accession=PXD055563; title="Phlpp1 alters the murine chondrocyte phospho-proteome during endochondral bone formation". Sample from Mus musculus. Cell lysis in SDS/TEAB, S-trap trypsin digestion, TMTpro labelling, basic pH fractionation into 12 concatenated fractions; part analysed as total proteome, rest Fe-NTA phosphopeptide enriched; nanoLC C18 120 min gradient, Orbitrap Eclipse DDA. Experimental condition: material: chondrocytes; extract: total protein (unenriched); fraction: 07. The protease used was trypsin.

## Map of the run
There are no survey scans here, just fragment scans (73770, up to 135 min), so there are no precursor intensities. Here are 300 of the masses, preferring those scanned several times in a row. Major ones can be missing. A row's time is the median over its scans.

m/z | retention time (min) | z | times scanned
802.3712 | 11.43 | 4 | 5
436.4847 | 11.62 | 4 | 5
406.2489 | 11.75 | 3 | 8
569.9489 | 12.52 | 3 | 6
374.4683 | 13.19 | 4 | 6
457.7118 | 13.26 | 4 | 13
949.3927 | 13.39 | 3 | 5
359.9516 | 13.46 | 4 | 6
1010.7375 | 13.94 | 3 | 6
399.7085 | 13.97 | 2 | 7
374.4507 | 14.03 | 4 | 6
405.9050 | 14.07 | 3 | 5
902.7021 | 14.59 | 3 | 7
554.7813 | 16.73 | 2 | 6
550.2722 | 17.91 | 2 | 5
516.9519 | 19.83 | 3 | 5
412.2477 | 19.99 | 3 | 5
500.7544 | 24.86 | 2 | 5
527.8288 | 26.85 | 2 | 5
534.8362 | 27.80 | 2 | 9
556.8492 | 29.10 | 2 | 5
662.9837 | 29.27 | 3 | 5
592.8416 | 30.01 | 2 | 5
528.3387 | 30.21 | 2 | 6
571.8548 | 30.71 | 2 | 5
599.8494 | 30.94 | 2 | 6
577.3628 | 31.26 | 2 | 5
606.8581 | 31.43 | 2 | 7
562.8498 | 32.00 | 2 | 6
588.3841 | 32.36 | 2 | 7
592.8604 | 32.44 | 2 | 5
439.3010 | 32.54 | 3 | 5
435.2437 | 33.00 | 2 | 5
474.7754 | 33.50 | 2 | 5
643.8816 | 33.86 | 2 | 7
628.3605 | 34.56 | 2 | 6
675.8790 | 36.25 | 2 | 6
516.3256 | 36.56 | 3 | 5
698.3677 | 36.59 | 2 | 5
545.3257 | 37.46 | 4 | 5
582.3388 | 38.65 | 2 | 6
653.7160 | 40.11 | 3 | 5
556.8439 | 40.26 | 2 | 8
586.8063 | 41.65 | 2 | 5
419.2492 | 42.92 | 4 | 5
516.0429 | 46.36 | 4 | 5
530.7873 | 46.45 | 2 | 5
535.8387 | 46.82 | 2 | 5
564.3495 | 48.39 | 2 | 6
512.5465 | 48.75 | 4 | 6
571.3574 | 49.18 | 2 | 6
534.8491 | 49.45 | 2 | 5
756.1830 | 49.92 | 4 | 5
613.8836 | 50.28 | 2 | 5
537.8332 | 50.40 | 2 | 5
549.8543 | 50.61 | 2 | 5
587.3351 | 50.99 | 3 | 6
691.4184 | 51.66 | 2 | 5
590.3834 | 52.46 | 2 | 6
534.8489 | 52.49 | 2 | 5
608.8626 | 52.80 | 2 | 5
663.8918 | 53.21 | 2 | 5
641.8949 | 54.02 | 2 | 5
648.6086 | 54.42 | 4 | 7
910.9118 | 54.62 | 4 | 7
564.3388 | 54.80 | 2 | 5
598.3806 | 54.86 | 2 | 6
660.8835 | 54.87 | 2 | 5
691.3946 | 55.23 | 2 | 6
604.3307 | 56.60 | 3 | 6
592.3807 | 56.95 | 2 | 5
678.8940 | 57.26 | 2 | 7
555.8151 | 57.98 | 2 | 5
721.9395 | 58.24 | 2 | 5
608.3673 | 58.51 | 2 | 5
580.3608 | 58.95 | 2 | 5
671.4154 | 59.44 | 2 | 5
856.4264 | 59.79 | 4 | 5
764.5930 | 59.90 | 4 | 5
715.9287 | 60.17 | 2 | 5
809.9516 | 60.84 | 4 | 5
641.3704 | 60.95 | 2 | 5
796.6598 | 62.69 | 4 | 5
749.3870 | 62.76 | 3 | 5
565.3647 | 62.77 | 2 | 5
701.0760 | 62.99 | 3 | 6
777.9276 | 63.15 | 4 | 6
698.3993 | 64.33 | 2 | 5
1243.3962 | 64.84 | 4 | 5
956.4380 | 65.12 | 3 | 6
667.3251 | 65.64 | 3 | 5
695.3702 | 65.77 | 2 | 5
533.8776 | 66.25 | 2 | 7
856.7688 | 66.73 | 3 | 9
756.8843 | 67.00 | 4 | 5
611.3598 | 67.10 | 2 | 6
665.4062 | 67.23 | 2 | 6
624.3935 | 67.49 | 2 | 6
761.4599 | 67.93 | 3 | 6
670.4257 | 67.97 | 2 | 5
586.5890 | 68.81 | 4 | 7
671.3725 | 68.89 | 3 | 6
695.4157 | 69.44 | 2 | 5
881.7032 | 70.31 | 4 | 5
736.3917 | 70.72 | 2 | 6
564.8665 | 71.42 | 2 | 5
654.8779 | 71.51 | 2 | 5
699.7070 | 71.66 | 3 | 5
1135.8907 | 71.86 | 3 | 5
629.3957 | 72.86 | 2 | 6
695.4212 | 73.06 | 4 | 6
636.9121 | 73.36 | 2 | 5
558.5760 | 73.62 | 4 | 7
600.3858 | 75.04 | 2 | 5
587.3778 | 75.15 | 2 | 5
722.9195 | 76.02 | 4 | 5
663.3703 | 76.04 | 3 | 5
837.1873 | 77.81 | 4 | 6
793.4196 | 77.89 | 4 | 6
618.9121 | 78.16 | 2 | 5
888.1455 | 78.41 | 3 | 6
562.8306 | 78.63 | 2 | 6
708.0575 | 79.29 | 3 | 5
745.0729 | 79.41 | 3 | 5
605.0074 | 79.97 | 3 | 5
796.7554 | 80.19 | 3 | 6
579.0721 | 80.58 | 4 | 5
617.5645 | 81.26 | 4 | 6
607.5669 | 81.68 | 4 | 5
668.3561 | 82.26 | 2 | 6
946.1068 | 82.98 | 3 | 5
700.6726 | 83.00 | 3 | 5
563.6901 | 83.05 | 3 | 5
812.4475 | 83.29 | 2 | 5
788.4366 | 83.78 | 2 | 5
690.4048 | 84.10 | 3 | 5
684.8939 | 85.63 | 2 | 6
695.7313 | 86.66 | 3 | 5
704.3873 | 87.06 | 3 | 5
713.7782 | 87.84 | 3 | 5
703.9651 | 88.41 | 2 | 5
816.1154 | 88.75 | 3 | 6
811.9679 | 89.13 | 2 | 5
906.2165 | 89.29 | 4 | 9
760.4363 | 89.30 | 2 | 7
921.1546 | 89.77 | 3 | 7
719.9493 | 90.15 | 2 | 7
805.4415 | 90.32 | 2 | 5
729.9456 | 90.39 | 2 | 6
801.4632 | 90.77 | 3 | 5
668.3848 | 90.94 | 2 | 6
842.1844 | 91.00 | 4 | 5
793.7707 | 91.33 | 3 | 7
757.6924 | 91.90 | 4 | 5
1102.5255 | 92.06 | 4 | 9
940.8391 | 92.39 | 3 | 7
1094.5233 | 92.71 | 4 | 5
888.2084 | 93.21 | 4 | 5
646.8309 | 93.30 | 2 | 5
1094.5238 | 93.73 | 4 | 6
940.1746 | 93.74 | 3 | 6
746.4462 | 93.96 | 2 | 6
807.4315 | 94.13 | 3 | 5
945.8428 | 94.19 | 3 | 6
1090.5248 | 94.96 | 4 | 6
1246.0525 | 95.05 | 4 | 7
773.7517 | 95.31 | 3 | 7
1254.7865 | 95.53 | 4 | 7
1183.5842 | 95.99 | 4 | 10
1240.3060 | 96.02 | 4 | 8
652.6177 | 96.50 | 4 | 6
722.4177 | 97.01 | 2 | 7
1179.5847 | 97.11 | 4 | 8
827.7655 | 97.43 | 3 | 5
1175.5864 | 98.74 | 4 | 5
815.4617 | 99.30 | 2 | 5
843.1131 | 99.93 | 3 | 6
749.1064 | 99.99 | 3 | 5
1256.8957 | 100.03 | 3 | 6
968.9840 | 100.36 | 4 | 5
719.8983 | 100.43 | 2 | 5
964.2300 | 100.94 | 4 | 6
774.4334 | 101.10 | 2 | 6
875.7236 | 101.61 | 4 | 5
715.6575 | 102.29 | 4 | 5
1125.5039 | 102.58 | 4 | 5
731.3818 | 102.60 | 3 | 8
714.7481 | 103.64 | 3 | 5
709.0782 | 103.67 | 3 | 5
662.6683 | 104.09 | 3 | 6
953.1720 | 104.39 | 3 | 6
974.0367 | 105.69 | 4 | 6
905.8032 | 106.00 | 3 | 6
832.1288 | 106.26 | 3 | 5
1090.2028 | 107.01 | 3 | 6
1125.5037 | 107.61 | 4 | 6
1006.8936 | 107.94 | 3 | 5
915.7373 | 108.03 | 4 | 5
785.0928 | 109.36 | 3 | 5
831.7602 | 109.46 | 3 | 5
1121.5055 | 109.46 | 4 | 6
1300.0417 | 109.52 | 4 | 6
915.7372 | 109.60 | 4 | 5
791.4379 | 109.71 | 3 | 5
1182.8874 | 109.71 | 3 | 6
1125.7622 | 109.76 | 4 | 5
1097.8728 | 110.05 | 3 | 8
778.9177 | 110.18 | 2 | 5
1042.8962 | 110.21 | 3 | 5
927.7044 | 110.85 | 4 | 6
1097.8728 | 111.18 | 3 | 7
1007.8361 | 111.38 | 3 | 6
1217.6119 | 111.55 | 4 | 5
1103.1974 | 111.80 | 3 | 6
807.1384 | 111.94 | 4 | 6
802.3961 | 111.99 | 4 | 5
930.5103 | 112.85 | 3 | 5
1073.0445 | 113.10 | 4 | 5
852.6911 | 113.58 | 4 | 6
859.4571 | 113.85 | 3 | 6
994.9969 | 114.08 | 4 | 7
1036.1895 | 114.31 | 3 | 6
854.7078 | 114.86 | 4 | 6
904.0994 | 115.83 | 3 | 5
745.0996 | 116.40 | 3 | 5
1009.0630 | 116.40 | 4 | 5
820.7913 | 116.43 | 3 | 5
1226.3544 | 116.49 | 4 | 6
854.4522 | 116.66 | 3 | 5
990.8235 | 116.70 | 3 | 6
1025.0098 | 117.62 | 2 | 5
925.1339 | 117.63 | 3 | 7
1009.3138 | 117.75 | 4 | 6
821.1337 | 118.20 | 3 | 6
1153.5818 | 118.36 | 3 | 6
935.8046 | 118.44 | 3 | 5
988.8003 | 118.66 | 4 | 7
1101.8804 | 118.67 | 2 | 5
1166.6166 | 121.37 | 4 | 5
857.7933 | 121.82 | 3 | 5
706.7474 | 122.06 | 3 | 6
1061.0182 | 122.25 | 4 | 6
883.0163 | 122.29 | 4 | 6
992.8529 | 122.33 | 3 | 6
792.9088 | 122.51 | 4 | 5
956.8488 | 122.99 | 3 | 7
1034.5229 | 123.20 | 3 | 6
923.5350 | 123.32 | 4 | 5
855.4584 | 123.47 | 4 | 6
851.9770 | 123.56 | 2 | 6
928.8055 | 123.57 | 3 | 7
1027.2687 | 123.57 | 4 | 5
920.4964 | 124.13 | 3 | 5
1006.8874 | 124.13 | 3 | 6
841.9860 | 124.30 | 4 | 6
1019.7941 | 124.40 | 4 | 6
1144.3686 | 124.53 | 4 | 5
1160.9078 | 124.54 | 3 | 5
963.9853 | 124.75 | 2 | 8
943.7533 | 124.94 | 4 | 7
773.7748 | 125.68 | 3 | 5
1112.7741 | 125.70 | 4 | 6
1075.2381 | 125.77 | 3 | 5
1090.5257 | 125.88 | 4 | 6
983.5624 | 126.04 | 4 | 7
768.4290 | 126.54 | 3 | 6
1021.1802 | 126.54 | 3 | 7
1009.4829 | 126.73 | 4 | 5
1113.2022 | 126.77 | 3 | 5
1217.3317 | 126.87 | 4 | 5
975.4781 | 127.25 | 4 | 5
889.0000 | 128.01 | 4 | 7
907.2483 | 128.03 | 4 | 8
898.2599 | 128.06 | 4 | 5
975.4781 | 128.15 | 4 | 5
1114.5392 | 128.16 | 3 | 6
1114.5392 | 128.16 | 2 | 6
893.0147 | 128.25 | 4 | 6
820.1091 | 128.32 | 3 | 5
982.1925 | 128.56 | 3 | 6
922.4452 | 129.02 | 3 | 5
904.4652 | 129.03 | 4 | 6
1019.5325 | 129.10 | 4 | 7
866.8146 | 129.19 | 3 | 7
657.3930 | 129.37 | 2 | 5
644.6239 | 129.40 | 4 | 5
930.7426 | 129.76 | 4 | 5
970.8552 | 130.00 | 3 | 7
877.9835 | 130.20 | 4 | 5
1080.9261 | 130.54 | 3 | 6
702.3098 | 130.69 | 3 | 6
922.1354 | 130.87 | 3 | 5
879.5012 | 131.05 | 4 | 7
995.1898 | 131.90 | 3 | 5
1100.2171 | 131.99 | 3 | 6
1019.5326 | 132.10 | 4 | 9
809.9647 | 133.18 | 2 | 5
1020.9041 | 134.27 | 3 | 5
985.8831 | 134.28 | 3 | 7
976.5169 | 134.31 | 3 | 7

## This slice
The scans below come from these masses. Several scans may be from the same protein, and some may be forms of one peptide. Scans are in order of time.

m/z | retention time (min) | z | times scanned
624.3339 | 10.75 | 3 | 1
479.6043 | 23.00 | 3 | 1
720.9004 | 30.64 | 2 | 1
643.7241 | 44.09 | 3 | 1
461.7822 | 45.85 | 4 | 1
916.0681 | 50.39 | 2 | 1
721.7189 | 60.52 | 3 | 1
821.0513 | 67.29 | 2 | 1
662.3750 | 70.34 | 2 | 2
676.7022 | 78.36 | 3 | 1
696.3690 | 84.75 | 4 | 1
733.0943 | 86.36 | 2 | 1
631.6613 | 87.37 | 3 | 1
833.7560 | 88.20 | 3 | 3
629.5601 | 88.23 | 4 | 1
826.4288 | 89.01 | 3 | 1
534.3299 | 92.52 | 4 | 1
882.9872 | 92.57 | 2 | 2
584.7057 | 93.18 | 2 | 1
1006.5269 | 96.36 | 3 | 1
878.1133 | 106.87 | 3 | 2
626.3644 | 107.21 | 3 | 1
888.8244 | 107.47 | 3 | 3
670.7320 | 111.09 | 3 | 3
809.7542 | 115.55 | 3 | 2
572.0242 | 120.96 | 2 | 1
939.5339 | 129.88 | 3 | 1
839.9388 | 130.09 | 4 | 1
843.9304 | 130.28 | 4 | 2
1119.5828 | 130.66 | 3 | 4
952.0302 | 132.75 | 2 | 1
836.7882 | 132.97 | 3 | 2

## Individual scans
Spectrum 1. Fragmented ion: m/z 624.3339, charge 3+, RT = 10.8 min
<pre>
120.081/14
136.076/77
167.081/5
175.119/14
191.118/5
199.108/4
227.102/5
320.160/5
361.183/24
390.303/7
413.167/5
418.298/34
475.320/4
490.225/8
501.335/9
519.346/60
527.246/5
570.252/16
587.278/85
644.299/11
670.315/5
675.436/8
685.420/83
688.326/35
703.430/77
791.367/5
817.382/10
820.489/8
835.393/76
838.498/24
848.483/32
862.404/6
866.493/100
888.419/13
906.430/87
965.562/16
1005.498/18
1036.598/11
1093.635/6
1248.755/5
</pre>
Fragment ions:
b5: 866.493
y8: 906.430
y5: 587.278
b4-H2O: 685.420
b4: 703.430
immonium Y: 136.076
y7: 835.393
b2: 519.346
y6: 688.326
b1: 418.298
b5-H2O: 848.483
a5: 838.498
y3: 361.183
y9: 1005.498
b6: 965.562
y5-NH3: 570.252
y1: 175.119
immonium F: 120.081
y8-H2O: 888.419
b7: 1036.598
y7-H2O: 817.382
b2-H2O: 501.335
y4: 490.225
a4: 675.436
a1: 390.303
internal PEGE: 413.167
internal PE: 227.102
y6-H2O: 670.315
internal AFT: 320.160
internal TP: 199.108
ID: [TMTpro]-ITPSYVAFTPEGER
Estimated confidence: 0.99

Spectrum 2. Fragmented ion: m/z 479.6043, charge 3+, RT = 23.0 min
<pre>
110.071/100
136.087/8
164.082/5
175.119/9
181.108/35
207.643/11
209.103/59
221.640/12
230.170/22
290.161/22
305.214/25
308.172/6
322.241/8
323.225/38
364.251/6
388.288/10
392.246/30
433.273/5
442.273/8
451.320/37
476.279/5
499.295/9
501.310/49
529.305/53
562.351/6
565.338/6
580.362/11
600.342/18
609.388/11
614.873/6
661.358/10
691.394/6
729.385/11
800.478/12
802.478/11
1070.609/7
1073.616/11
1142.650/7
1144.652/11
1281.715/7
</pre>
Fragment ions:
immonium H: 110.071
internal HA: 209.103
b2: 529.305
a2: 501.310
y1: 451.320
internal HA-CO: 181.108
b1: 392.246
tag ion: 305.214
b3: 600.342
b4: 729.385
y2: 580.362
y2-H2O: 562.351
a1: 364.251
y3-NH3: 691.394
ID: [TMTpro]-SHAEQEK[TMTpro]
Estimated confidence: 0.99

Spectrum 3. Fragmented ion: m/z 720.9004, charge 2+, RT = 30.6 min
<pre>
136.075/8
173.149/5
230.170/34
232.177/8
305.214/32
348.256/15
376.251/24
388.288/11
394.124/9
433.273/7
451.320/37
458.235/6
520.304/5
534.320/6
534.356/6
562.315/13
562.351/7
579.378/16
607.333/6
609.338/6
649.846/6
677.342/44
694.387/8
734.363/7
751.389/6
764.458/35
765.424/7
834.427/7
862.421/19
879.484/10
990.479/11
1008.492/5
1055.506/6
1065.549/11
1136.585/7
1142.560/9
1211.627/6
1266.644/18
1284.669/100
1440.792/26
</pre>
Fragment ions:
b4: 677.342
y1: 451.320
y4: 764.458
tag ion: 305.214
precursor: 1440.792
b1: 376.251
b6: 862.421
y2: 579.378
a1: 348.256
b3: 562.315
y7: 1065.549
b7: 990.479
y5: 879.484
a6: 834.427
b5: 734.363
b2: 433.273
y2-NH3: 562.351
a3: 534.320
ID: [TMTpro]-AGEDGQQK[TMTpro]
Estimated confidence: 0.99

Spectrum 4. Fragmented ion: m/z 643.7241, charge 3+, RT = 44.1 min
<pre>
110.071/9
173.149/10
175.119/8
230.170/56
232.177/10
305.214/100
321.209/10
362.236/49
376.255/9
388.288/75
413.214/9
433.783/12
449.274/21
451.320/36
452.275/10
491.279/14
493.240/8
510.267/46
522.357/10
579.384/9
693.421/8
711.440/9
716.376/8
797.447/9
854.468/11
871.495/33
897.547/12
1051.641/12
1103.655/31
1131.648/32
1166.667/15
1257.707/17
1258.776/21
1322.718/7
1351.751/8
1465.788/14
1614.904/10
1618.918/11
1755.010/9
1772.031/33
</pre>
Fragment ions:
tag ion: 305.214
y1: 451.320
b2(2+): 433.783
y2: 579.384
y3: 693.421
ID: [TMTpro]-K[TMTpro]EIQENQK[TMTpro]
Estimated confidence: 0.90

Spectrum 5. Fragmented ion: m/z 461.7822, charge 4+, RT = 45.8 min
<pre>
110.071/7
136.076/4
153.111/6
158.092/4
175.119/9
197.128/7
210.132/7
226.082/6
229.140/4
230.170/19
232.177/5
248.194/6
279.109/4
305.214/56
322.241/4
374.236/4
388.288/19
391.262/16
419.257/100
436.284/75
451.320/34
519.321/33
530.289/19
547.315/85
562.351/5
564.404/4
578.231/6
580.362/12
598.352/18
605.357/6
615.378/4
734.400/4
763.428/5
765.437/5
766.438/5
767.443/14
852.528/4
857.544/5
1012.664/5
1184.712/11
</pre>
Fragment ions:
b1: 419.257
b2: 547.315
tag ion: 305.214
y1: 451.320
a2: 519.321
b2-NH3: 530.289
a1: 391.262
y2: 580.362
y5: 1184.712
internal GDK[TMTpro]: 605.357
y3: 1012.664
y2-H2O: 562.351
internal GDK[TMTpro]E: 734.400
ID: [TMTpro]-NQIGDK[TMTpro]EK[TMTpro]
Estimated confidence: 0.99

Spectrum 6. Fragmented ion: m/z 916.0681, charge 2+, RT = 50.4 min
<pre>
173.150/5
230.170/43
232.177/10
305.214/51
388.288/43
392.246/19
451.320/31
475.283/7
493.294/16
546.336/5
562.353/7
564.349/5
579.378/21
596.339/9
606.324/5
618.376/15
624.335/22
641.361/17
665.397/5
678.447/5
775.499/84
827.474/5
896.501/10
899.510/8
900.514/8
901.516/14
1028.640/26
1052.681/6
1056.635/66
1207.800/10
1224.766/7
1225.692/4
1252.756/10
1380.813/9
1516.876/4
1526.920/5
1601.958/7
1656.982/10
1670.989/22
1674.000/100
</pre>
Fragment ions:
y4: 775.499
b4: 1056.635
tag ion: 305.214
y1: 451.320
a4: 1028.640
b3: 624.335
y2: 579.378
b1: 392.246
b2: 493.294
b6: 1252.756
y5: 1207.800
a3: 596.339
b7: 1380.813
y2-NH3: 562.353
a6: 1224.766
b2-H2O: 475.283
internal TMK[TMTpro]: 665.397
internal MK[TMTpro]: 564.349
b3-H2O: 606.324
y3: 678.447
ID: [TMTpro]-STMK[TMTpro]PVQK[TMTpro]
Estimated confidence: 0.99

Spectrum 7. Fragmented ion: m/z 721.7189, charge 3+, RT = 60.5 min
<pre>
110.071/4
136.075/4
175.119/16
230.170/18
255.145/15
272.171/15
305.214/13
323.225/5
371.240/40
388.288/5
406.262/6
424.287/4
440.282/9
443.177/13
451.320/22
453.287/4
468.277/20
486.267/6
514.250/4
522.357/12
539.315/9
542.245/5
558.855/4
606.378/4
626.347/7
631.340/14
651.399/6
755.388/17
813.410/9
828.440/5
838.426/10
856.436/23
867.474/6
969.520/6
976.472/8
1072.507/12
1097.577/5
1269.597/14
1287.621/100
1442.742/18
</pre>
Fragment ions:
b5: 856.436
y1: 451.320
b1: 468.277
b4: 755.388
tag ion: 305.214
y2: 522.357
b5-H2O: 838.426
b2: 539.315
a1: 440.282
b3: 626.347
b6: 969.520
y5: 867.474
y3: 651.399
b7: 1097.577
a5: 828.440
immonium Y: 136.075
ID: [TMTpro]-YASETLQAQSEEAK[TMTpro]
Estimated confidence: 0.99
Probable second peptide in the scan: [TMTpro]-YYPTEDVPR [z=2] - y1 175.119, y2 272.171, y3 371.240, y4 486.267, b2 631.340, y7 813.410, y8 976.472

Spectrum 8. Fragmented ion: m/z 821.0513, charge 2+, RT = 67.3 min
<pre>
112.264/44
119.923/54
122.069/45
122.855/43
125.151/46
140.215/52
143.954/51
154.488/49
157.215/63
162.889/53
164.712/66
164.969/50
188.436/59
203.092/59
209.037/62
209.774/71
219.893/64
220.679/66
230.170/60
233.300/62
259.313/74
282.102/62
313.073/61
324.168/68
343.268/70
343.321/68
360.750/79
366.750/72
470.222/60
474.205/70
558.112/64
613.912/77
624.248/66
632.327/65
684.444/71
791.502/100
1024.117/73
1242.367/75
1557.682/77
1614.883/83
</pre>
Fragment ions: no ion series assigned
ID: none found

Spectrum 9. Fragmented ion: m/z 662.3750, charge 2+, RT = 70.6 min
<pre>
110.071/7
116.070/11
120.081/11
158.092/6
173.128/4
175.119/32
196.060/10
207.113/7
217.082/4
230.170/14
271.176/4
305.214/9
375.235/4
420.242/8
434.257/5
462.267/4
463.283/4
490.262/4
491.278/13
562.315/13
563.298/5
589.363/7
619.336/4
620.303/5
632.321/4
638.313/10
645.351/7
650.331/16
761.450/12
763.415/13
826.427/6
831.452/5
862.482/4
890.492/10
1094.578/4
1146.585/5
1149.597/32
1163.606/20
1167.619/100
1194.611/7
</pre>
Fragment ions:
y1: 175.119
b3: 650.331
b4: 763.415
y7: 761.450
y8: 890.492
tag ion: 305.214
y1-NH3: 158.092
b1: 434.257
b2: 563.298
b3-H2O: 632.321
y2-NH3: 271.176
y4: 462.267
b5: 862.482
y3: 375.235
ID: [TMTpro]-EESIVSSLR
Estimated confidence: 0.99

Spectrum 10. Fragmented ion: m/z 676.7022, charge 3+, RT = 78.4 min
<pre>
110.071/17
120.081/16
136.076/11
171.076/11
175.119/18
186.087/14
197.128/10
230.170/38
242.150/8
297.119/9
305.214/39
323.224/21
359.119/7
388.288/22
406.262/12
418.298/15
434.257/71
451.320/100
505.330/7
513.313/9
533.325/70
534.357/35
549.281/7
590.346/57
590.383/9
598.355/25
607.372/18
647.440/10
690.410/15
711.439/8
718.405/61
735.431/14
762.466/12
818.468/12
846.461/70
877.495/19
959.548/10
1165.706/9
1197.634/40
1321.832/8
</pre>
Fragment ions:
y1: 451.320
b1: 434.257
b5: 846.461
b2: 533.325
b4: 718.405
b3: 590.346
tag ion: 305.214
y2-CH4SO: 534.357
y2: 598.355
y5-CH4SO: 877.495
a4: 690.410
internal GQ: 186.087
a1: 406.262
a5: 818.468
y4-CH4SO: 762.466
b6: 959.548
y3-CH4SO: 647.440
internal QL: 242.150
y3: 711.439
internal QDD: 359.119
a2: 505.330
ID: [TMTpro]-EVGQQLQDDLM[Oxidation]K[TMTpro]
Estimated confidence: 0.99

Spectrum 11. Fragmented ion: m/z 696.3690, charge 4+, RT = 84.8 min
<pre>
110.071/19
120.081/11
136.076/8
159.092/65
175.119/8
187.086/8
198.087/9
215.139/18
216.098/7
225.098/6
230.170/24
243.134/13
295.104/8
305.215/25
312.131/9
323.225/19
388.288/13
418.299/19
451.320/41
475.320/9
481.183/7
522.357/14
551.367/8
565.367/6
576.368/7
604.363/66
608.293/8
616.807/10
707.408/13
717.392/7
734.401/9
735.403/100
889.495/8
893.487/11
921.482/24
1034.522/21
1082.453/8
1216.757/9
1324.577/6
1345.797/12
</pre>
Fragment ions:
immonium W: 159.092
y1: 451.320
tag ion: 305.215
immonium H: 110.071
a2: 215.139
y2: 522.357
b2: 243.134
y6: 1345.797
immonium F: 120.081
y5: 1216.757
y4(2+): 551.367
b11: 1324.577
ID: IEWLESHQDADIEDFK[TMTpro]AK[TMTpro]
Estimated confidence: 0.90

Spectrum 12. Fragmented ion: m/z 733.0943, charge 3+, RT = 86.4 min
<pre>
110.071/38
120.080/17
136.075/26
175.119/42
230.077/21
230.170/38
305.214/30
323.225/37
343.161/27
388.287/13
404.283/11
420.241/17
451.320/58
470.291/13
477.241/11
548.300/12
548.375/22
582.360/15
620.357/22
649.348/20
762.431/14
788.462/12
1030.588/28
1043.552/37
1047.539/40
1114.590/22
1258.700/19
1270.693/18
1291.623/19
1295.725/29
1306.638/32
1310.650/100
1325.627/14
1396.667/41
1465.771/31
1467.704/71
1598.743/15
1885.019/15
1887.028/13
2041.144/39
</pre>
Fragment ions:
y1: 175.119
tag ion: 305.214
y10: 1030.588
y12: 1258.700
y12(3+): 420.241
b3(2+): 470.291
y8: 788.462
y5: 477.241
ID: [TMTpro]-K[TMTpro]SDIDEIVLVGGSTR
Estimated confidence: 0.90

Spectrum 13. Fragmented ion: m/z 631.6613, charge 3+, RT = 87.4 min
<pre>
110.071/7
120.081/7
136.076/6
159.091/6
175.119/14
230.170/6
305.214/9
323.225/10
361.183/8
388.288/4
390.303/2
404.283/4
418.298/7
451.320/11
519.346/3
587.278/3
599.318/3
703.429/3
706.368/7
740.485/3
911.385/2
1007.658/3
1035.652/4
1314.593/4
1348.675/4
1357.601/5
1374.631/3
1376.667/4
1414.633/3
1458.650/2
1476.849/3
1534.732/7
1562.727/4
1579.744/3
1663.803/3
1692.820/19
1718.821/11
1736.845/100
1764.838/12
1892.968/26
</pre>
Fragment ions:
precursor: 1892.968
y1: 175.119
tag ion: 305.214
y3: 361.183
immonium F: 120.081
b1: 418.298
immonium Y: 136.076
y12-NH3: 1357.601
b2: 519.346
b4: 703.429
y12: 1374.631
y13-NH3: 1458.650
y8-NH3: 911.385
a1: 390.303
ID: [TMTpro]-ITPSYVAFTPEGER and a sodium ion in place of a proton (+21.982 Da), position not fixed by the fragments
Estimated confidence: 0.40

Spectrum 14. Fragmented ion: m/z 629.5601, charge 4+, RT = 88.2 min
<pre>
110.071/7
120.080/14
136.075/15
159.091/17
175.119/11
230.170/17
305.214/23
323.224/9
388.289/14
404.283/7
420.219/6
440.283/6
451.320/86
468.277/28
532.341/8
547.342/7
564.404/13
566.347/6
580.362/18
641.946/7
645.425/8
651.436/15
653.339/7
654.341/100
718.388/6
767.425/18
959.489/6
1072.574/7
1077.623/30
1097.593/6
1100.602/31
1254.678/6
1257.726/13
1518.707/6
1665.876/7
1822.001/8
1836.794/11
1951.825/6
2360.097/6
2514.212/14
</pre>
Fragment ions:
b3: 654.341
y1: 451.320
b1: 468.277
tag ion: 305.214
b4: 767.425
y3: 651.436
immonium Y: 136.075
y2: 564.404
a1: 440.283
y10: 1518.707
b14: 1951.825
ID: [TMTpro]-YADLTEDQLPSC[Carbamidomethyl]ESLK[TMTpro] + a calcium ion in place of two protons (+37.947 Da) (site open)
Estimated confidence: 0.40

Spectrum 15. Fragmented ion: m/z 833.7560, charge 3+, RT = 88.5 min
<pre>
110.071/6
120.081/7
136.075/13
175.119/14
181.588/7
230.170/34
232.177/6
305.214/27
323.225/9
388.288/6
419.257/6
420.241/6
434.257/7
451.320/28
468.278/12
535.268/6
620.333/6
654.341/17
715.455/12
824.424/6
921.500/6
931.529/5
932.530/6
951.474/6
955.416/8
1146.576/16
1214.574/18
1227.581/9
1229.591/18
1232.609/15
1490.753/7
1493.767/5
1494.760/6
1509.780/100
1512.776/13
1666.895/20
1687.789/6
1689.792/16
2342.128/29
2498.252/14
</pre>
Fragment ions:
y1: 451.320
tag ion: 305.214
b3: 654.341
y7: 1146.576
immonium Y: 136.075
b1: 468.278
ID: [TMTpro]-YADLTEDQLPSC[Carbamidomethyl]ESLK[TMTpro] + a sodium ion in place of a proton (+21.982 Da) (site open)
Estimated confidence: 0.40

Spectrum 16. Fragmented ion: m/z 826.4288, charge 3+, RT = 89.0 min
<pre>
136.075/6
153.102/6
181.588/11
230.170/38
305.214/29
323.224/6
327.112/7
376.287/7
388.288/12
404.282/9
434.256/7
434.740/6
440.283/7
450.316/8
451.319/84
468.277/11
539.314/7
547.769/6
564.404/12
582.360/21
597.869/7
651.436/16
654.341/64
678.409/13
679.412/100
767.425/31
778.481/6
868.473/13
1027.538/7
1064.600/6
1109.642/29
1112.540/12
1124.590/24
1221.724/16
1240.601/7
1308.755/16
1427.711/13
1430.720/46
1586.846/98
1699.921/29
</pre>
Fragment ions:
y1: 451.319
b3: 654.341
b4: 767.425
tag ion: 305.214
y7: 1124.590
y3: 651.436
b5: 868.473
y2: 564.404
b7: 1112.540
b1: 468.277
b2: 539.314
b8: 1240.601
a1: 440.283
y6: 1027.538
immonium Y: 136.075
ID: [TMTpro]-YADLTEDQLPSC[Carbamidomethyl]ESLK[TMTpro]
Estimated confidence: 0.99

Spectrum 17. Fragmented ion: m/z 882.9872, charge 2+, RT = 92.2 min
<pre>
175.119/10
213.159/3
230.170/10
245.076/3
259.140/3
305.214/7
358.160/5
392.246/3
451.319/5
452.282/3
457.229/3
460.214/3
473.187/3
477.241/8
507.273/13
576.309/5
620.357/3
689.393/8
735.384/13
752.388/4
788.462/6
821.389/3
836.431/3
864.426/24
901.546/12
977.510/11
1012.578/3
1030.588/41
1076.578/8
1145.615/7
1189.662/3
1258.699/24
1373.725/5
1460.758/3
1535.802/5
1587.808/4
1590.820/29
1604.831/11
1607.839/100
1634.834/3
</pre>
Relative to scan 12, the neutral mass is about 432.30 Da lighter. Shared peaks include that scan's y1, y5, y8, y10 and y12.
Fragment ions:
y10: 1030.588
y12: 1258.699
b5: 864.426
b2: 507.273
b4: 735.384
y9: 901.546
b6: 977.510
y1: 175.119
y5: 477.241
b7: 1076.578
y7: 689.393
tag ion: 305.214
y11: 1145.615
y8: 788.462
y6: 576.309
internal IDE: 358.160
y13: 1373.725
internal DEIV: 457.229
y10-H2O: 1012.578
internal IV: 213.159
y5-NH3: 460.214
b1: 392.246
b3: 620.357
internal DIDE: 473.187
a5: 836.431
internal DE: 245.076
b8: 1189.662
y2-NH3: 259.140
ID: [TMTpro]-SDIDEIVLVGGSTR
Estimated confidence: 0.99

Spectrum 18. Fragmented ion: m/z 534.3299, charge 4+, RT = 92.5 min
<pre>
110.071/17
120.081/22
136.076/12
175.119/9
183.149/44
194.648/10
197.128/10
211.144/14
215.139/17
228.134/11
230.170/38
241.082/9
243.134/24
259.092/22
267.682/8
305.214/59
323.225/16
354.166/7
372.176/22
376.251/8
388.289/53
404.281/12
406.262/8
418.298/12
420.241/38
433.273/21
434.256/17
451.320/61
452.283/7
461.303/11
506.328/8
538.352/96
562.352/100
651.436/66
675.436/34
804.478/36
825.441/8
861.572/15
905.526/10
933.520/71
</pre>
Fragment ions:
b2: 562.352
y2: 538.352
b5: 933.520
y3: 651.436
y1: 451.320
tag ion: 305.214
internal PI-CO: 183.149
b4: 804.478
b3: 675.436
internal EL: 243.134
internal EE: 259.092
internal ELE: 372.176
internal EL-CO: 215.139
y5: 861.572
internal PI: 211.144
internal VQ: 228.134
a5: 905.526
internal EE-H2O: 241.082
internal ELE-H2O: 354.166
ID: K[TMTpro]ELEEIVQPIISK[TMTpro]
Estimated confidence: 0.98

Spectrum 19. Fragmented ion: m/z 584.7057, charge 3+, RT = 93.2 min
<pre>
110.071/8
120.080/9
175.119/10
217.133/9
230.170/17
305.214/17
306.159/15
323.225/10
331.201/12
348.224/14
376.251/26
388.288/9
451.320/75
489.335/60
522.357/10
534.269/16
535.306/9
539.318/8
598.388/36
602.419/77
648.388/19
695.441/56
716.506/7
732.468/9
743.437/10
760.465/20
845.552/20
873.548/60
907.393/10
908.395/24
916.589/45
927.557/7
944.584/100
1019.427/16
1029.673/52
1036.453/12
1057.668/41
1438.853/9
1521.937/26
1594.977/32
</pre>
Fragment ions:
b6: 944.584
y1: 451.320
b5: 873.548
y3: 695.441
a7: 1029.673
a6: 916.589
b7: 1057.668
y2: 598.388
a5: 845.552
b4: 760.465
tag ion: 305.214
y3(2+): 348.224
b3(2+): 331.201
b4-NH3: 743.437
a4: 732.468
immonium F: 120.080
b6-NH3: 927.557
ID: [TMTpro]-RAEVLALPFK[TMTpro]
Estimated confidence: 0.99

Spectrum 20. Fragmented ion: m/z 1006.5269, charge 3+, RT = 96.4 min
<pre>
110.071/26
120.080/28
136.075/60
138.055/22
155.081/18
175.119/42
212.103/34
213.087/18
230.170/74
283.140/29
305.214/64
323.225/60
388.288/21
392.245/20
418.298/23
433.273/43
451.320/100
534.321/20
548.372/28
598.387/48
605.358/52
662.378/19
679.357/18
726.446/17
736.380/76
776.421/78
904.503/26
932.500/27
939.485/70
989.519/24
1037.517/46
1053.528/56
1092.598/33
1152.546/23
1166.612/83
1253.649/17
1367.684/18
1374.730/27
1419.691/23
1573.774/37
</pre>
Fragment ions:
y1: 451.320
b8: 1166.612
b5: 776.421
b6: 939.485
tag ion: 305.214
immonium Y: 136.075
b7: 1053.528
b3: 605.358
y2: 598.387
b1: 433.273
internal PN: 212.103
y7-CH4SO: 1092.598
internal PNA: 283.140
immonium F: 120.080
y10-CH4SO: 1374.730
b2: 534.321
b4: 662.378
b10: 1367.684
internal PD: 213.087
b9: 1253.649
y3: 726.446
ID: [TMTpro]-QTAGNYNLSNVLPNAPDM[Oxidation]AQFK[TMTpro]
Estimated confidence: 0.99

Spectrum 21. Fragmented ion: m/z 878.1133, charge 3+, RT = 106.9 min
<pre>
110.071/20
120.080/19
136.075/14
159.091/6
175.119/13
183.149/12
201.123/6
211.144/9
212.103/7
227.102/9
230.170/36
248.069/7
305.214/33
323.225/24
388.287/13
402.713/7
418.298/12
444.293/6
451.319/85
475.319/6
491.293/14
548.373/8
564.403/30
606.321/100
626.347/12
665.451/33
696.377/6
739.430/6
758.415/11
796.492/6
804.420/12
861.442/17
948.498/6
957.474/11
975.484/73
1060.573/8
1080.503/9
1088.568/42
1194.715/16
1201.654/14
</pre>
Fragment ions:
b2: 606.321
y1: 451.319
b6: 975.484
b7: 1088.568
tag ion: 305.214
y3: 665.451
y2: 564.403
b5: 861.442
b8: 1201.654
b1: 491.293
b4: 804.420
b6-H2O: 957.474
a7: 1060.573
internal SC[Carbamidomethyl]: 248.069
y4: 796.492
immonium W: 159.091
ID: [TMTpro]-WDPTGNLLASC[Carbamidomethyl]SDDMTLK[TMTpro]
Estimated confidence: 0.99

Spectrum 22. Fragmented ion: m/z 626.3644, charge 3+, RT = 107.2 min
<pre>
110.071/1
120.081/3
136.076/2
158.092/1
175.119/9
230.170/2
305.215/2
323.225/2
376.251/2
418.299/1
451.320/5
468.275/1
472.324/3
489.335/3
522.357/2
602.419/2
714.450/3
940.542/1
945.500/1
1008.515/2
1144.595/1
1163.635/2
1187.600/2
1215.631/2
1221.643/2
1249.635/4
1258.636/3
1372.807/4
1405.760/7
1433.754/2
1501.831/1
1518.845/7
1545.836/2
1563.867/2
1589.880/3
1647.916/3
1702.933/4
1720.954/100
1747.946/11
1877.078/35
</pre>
Fragment ions:
precursor: 1877.078
y1: 175.119
b13: 1518.845
b12: 1405.760
y4: 472.324
y13-NH3: 1258.636
b14: 1589.880
b2: 489.335
y6: 714.450
tag ion: 305.215
y12-NH3: 1187.600
b10: 1163.635
b3: 602.419
b1: 376.251
y8-NH3: 945.500
y15: 1501.831
y1-NH3: 158.092
ID: [TMTpro]-ALIAGGGAPEIELALR with a sodium ion in place of a proton (+21.982 Da) (unlocalised)
Estimated confidence: 0.90

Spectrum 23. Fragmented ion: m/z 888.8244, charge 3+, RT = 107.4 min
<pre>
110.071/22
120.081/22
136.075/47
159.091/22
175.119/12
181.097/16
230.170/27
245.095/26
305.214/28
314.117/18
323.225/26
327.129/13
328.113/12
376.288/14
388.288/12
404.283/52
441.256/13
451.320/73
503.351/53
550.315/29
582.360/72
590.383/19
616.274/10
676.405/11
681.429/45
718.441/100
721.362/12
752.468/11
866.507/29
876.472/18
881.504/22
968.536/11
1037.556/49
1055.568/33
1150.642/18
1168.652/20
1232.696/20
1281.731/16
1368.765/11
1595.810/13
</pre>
Fragment ions:
b4: 718.441
y1: 451.320
y2: 582.360
b2: 503.351
b1: 404.283
b7-H2O: 1037.556
immonium Y: 136.075
y3: 681.429
b7: 1055.568
y5: 866.507
tag ion: 305.214
internal PM[Oxidation]: 245.095
b5: 881.504
y9-CH4SO: 1232.696
b8: 1168.652
b3: 590.383
b8-H2O: 1150.642
b9: 1281.731
a1: 376.288
y4: 752.468
b10: 1368.765
b6: 968.536
internal PM[Oxidation]SVNA: 616.274
ID: [TMTpro]-VVSQYSSLLSPM[Oxidation]SVNAVMK[TMTpro]
Estimated confidence: 0.99

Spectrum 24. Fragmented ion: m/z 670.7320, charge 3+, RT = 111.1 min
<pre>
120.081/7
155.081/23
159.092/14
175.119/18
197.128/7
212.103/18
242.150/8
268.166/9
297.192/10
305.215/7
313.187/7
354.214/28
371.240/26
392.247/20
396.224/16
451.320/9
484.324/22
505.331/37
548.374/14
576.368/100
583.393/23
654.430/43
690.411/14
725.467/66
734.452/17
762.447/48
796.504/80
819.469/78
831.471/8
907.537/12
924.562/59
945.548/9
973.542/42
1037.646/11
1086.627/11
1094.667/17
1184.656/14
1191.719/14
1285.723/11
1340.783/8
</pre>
Fragment ions:
b3: 576.368
y8: 796.504
b5: 819.469
y7: 725.467
y9: 924.562
b4: 762.447
y6: 654.430
b7: 973.542
b2: 505.331
y3-NH3: 354.214
y3: 371.240
y5: 583.393
internal GP: 155.081
y4: 484.324
b1: 392.247
internal GPG: 212.103
y1: 175.119
a4: 734.452
y11: 1094.667
internal PGLQ: 396.224
a3: 548.374
immonium W: 159.092
y12: 1191.719
y9-NH3: 907.537
b10: 1285.723
y10: 1037.646
b8: 1086.627
internal PGL: 268.166
a7: 945.548
internal LQ: 242.150
internal PV: 197.128
tag ion: 305.215
internal LQA: 313.187
ID: [TMTpro]-SLAWGPGLQAAAVLPVR
Estimated confidence: 0.99

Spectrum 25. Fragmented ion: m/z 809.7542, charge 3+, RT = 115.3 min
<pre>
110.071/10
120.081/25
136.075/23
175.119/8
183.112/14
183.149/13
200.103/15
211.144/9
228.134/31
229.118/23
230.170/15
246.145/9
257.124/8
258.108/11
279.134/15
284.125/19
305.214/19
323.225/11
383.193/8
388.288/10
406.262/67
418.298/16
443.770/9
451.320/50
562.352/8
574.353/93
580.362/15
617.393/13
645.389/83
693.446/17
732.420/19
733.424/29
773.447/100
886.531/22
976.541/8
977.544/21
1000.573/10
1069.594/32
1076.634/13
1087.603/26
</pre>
Fragment ions:
y1: 451.320
b7-H2O: 1069.594
b7: 1087.603
tag ion: 305.214
b1: 418.298
y2: 580.362
y2-H2O: 562.352
ID: [TMTpro]-LQEEVPSEEQM[Oxidation]PQEK[TMTpro] at M+2
Estimated confidence: 0.70
Other contenders: [TMTpro]-LQEEVPSEEQMP[Oxidation]QEK[TMTpro] at M+2 (confidence 0.05)

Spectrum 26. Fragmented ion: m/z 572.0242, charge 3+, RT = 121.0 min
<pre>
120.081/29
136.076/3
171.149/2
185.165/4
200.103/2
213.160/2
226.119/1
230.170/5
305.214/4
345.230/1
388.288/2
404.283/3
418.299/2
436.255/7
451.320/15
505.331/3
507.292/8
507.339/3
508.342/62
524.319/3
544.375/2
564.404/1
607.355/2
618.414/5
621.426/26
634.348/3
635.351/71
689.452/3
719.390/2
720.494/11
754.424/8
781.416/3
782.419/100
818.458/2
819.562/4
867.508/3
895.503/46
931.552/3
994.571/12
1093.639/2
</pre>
Fragment ions:
b4: 782.419
b3: 635.351
y2: 508.342
b5: 895.503
immonium F: 120.081
y3: 621.426
y1: 451.320
b6: 994.571
y4: 720.494
a4: 754.424
b2: 507.292
b1: 436.255
tag ion: 305.214
y5: 819.562
internal LV-CO: 185.165
a5: 867.508
a3: 607.355
internal LV: 213.160
b7: 1093.639
internal AQ: 200.103
ID: [TMTpro]-MAQFLVVLGK[TMTpro]
Estimated confidence: 0.99

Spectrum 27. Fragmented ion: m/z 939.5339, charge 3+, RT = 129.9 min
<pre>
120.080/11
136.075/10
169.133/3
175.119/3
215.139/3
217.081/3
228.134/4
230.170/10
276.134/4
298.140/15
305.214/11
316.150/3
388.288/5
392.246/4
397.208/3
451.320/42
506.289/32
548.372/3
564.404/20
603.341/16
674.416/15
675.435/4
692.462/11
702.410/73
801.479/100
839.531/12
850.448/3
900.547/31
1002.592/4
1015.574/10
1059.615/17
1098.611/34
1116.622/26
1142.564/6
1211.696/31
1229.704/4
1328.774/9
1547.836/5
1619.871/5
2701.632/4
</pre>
Fragment ions:
b5: 801.479
b4: 702.410
y1: 451.320
b8-H2O: 1098.611
b2: 506.289
b9-H2O: 1211.696
b6: 900.547
b8: 1116.622
y2: 564.404
y6: 1059.615
b3: 603.341
a4: 674.416
internal VDT-H2O: 298.140
y4: 839.531
tag ion: 305.214
y3: 692.462
immonium F: 120.080
immonium Y: 136.075
b7: 1015.574
b10: 1328.774
internal NL: 228.134
y3-NH3: 675.435
b1: 392.246
y5: 1002.592
internal FQ: 276.134
b9: 1229.704
internal DT: 217.081
internal VDT: 316.150
internal TI: 215.139
ID: [TMTpro]-SNPVVVDTIVMANLGYFQLK[TMTpro]
Estimated confidence: 0.99

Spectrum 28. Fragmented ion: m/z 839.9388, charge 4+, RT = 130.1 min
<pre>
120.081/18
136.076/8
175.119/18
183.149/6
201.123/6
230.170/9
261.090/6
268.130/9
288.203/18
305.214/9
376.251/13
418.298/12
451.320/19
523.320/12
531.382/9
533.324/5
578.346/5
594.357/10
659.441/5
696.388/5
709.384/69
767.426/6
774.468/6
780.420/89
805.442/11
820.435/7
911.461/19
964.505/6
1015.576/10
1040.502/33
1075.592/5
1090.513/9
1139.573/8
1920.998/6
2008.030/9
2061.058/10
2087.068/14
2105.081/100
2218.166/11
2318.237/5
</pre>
Fragment ions:
y20: 2105.081
b5: 780.420
b4: 709.384
b7: 1040.502
b6: 911.461
y2: 288.203
immonium F: 120.081
y1: 175.119
y20-H2O: 2087.068
b1: 376.251
b2: 523.320
y7: 805.442
y21: 2218.166
y9: 1015.576
b3: 594.357
y19: 2008.030
tag ion: 305.214
b8: 1139.573
internal ME: 261.090
y18: 1920.998
internal IS: 201.123
ID: [TMTpro]-AFADAMEVIPSTLAENAGLNPISTVTELR, carrying a sodium ion in place of a proton (+21.982 Da) at an undetermined site
Estimated confidence: 0.90

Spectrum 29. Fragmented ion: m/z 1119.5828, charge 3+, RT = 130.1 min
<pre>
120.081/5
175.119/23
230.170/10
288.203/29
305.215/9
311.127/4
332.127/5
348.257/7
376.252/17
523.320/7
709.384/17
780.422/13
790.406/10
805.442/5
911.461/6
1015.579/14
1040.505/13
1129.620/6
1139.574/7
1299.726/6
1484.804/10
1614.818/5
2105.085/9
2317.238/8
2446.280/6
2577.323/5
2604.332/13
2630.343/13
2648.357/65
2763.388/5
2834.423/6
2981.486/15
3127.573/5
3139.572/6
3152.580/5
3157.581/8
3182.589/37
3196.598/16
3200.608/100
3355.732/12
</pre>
The same neutral mass as scan 28, in a different charge state and at about the same time. Recurring here: scan 28's b6, b7, b8, y1, y2, y7, y9 and y20.
Fragment ions:
y25: 2648.357
y2: 288.203
y1: 175.119
b4: 709.384
b1: 376.252
y28: 2981.486
y9: 1015.579
b5: 780.422
b7: 1040.505
y25-H2O: 2630.343
y14: 1484.804
tag ion: 305.215
y20: 2105.085
y22: 2317.238
a1: 348.257
b2: 523.320
b8: 1139.574
y23: 2446.280
y10: 1129.620
y12: 1299.726
y27: 2834.423
b6: 911.461
internal AME: 332.127
y24: 2577.323
y26: 2763.388
y7: 805.442
immonium F: 120.081
ID: [TMTpro]-AFADAMEVIPSTLAENAGLNPISTVTELR + a sodium ion in place of a proton (+21.982 Da) (site open)
Estimated confidence: 0.90

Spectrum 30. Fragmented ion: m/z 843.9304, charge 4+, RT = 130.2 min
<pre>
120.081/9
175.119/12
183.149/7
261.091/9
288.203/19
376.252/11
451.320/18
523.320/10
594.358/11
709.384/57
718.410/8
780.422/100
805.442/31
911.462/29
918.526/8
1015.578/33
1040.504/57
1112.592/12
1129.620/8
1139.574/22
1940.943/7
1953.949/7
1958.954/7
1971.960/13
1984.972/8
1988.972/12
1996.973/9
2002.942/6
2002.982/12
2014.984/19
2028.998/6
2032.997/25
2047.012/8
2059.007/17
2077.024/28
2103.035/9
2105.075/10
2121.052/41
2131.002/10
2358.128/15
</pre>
Against scan 29, this peptide measures about 15.97 Da heavier. Recurring here: that scan's b6, b7, b8, y1, y2, y7, y9 and y10. Shifted by that mass: that scan's y20 to 2121.052.
Fragment ions:
b5: 780.422
b4: 709.384
b7: 1040.504
y20: 2121.052
y9: 1015.578
y7: 805.442
b6: 911.462
b8: 1139.574
y2: 288.203
b20: 2358.128
y10-NH3: 1112.592
y1: 175.119
b3: 594.358
b1: 376.252
b2: 523.320
b18: 2131.002
immonium F: 120.081
y20-H2O: 2103.035
internal ME: 261.091
y8: 918.526
y10: 1129.620
y6: 718.410
b16: 2002.942
ID: [TMTpro]-AFADAMEVIPSTLAENAGLNPISTVTELR and a calcium ion in place of two protons (+37.947 Da), position not fixed by the fragments
Estimated confidence: 0.90

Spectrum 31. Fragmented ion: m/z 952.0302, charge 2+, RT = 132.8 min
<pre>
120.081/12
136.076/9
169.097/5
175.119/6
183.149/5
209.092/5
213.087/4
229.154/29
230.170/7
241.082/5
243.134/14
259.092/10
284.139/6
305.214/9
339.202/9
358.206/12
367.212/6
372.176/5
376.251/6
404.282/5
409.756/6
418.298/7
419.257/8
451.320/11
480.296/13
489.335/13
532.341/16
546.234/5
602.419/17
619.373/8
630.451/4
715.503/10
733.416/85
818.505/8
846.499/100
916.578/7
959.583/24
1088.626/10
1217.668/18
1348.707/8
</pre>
Fragment ions:
b6: 846.499
b5: 733.416
y2: 229.154
b7: 959.583
b9: 1217.668
b3: 532.341
internal LE: 243.134
internal EE: 259.092
b8: 1088.626
tag ion: 305.214
y3-H2O: 339.202
b4: 619.373
b2: 419.257
b10: 1348.707
a6: 818.505
internal LEE: 372.176
internal EE-H2O: 241.082
ID: [TMTpro]-GGISNILEEMVVQPL
Estimated confidence: 0.99

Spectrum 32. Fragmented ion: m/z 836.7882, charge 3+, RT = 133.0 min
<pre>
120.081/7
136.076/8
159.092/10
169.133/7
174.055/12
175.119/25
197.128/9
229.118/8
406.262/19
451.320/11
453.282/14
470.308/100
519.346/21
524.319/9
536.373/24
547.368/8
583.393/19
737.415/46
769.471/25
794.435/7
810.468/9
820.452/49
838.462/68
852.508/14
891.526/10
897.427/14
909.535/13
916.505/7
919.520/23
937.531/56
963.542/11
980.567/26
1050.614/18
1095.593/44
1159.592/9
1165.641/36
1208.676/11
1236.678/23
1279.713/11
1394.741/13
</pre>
Fragment ions:
y4: 470.308
b4: 838.462
b5: 937.531
b4-H2O: 820.452
b3: 737.415
y9-CH4SO: 1095.593
b7: 1165.641
y8-CH4SO: 980.567
y1: 175.119
y6: 769.471
b8: 1236.678
b5-H2O: 919.520
b2: 519.346
y5: 583.393
b1: 406.262
b6: 1050.614
y4-NH3: 453.282
y7-CH4SO: 852.508
y12-CH4SO: 1394.741
a5: 909.535
y11-CH4SO: 1279.713
a8: 1208.676
immonium W: 159.092
internal PV: 197.128
y9: 1159.592
a4: 810.468
internal LD: 229.118
internal PV-CO: 169.133
y7: 916.505
ID: [TMTpro]-TLW[Dioxidation]TVLDAIDQM[Oxidation]WLPVVR
Estimated confidence: 0.90

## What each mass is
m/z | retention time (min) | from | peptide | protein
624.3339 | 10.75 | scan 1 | [TMTpro]-ITPSYVAFTPEGER | Hspa5
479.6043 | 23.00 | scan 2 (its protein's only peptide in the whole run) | [TMTpro]-SHAEQEK[TMTpro] | Mideas (rests on one peptide)
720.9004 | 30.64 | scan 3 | [TMTpro]-AGEDGQQK[TMTpro] | Isy1
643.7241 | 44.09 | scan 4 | [TMTpro]-K[TMTpro]EIQENQK[TMTpro] | Uggt2
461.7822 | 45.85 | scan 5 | [TMTpro]-NQIGDK[TMTpro]EK[TMTpro] | Hspa5
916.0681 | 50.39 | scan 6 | [TMTpro]-STMK[TMTpro]PVQK[TMTpro] | Hspa5
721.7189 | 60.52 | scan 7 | [TMTpro]-YASETLQAQSEEAK[TMTpro] | Isy1
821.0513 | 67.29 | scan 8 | not assigned | -
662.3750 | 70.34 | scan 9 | [TMTpro]-EESIVSSLR | Arfgap3
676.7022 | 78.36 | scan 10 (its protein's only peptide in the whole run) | [TMTpro]-EVGQQLQDDLM[Oxidation]K[TMTpro] | Srgap2 (rests on one peptide)
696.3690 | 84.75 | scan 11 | IEWLESHQDADIEDFK[TMTpro]AK[TMTpro] | Hspa5
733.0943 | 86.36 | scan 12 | [TMTpro]-K[TMTpro]SDIDEIVLVGGSTR | Hspa5
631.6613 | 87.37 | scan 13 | [TMTpro]-ITPSYVAFTPEGER with a sodium ion in place of a proton (+21.982 Da) (unlocalised) (only a guess) | Hspa5, if the peptide is right
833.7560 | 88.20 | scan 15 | [TMTpro]-YADLTEDQLPSC[Carbamidomethyl]ESLK[TMTpro], carrying a sodium ion in place of a proton (+21.982 Da) at an undetermined site (only a guess) | Pgam1, if the peptide is right
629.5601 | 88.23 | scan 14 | [TMTpro]-YADLTEDQLPSC[Carbamidomethyl]ESLK[TMTpro] plus a calcium ion in place of two protons (+37.947 Da), site not determined (only a guess) | Pgam1, if the peptide is right
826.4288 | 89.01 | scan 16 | [TMTpro]-YADLTEDQLPSC[Carbamidomethyl]ESLK[TMTpro] | Pgam1
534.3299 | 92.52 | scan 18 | K[TMTpro]ELEEIVQPIISK[TMTpro] | Hspa5
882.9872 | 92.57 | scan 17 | [TMTpro]-SDIDEIVLVGGSTR | Hspa5
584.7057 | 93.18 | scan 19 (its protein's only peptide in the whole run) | [TMTpro]-RAEVLALPFK[TMTpro] | Ints9 (rests on one peptide)
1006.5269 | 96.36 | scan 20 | [TMTpro]-QTAGNYNLSNVLPNAPDM[Oxidation]AQFK[TMTpro] | Arfgap3
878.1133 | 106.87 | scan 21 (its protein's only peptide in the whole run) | [TMTpro]-WDPTGNLLASC[Carbamidomethyl]SDDMTLK[TMTpro] | Tbl1xr1 (rests on one peptide)
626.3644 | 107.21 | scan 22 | [TMTpro]-ALIAGGGAPEIELALR plus a sodium ion in place of a proton (+21.982 Da), site not determined | Cct4
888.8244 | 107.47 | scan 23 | [TMTpro]-VVSQYSSLLSPM[Oxidation]SVNAVMK[TMTpro] | Cct4
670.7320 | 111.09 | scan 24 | [TMTpro]-SLAWGPGLQAAAVLPVR | Poglut3
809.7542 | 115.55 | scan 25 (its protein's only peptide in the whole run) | [TMTpro]-LQEEVPSEEQM[Oxidation]PQEK[TMTpro] at M+2 (uncertain) | Golm1, if the peptide is right (rests on one peptide)
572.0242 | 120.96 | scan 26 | [TMTpro]-MAQFLVVLGK[TMTpro] | Uggt2
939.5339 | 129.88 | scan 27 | [TMTpro]-SNPVVVDTIVMANLGYFQLK[TMTpro] | Uggt2
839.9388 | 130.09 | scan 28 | [TMTpro]-AFADAMEVIPSTLAENAGLNPISTVTELR + a sodium ion in place of a proton (+21.982 Da) (site open) | Cct4
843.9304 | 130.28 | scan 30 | [TMTpro]-AFADAMEVIPSTLAENAGLNPISTVTELR and a calcium ion in place of two protons (+37.947 Da), position not fixed by the fragments | Cct4
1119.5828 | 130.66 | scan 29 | [TMTpro]-AFADAMEVIPSTLAENAGLNPISTVTELR + a sodium ion in place of a proton (+21.982 Da) (site open) | Cct4
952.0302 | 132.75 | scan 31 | [TMTpro]-GGISNILEEMVVQPL | Cct4
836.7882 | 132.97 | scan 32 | [TMTpro]-TLW[Dioxidation]TVLDAIDQM[Oxidation]WLPVVR | Pgam1

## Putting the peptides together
- Scans 1, 5, 6, 11, 12, 17 and 18: 7 peptides of Endoplasmic reticulum chaperone BiP (Hspa5, P20029). These scans cover residues 62-75, 338-345, 354-368, 575-582, 603-620 and 622-634 of its 655 residues. Scan 13 may belong here too.
- Scans 3 and 7: 2 peptides of Pre-mRNA-splicing factor ISY1 homolog (Isy1, Q69ZQ2). These scans cover residues 231-238 and 267-280 of its 285 residues.
- Scans 4, 26 and 27: 3 peptides of UDP-glucose:glycoprotein glucosyltransferase 1 (Uggt2, E9Q4X2). These scans cover residues 348-355, 970-979 and 1105-1124 of its 1504 residues.
- Scans 9 and 20: 2 peptides of ADP-ribosylation factor GTPase-activating protein 3 (Arfgap3, Q9D8S3). These scans cover residues 268-276 and 475-496 of its 523 residues.
- Scans 16 and 32: 2 peptides of Phosphoglycerate mutase 1 (Pgam1, Q9DBJ1). These scans cover residues 66-83 and 142-157 of its 254 residues. Scans 14 and 15 may belong here too.
- Scans 22, 23, 28, 29, 30 and 31: 4 peptides of T-complex protein 1 subunit delta (Cct4, P80315). These scans cover residues 175-193, 420-435, 453-481 and 498-512 of its 539 residues.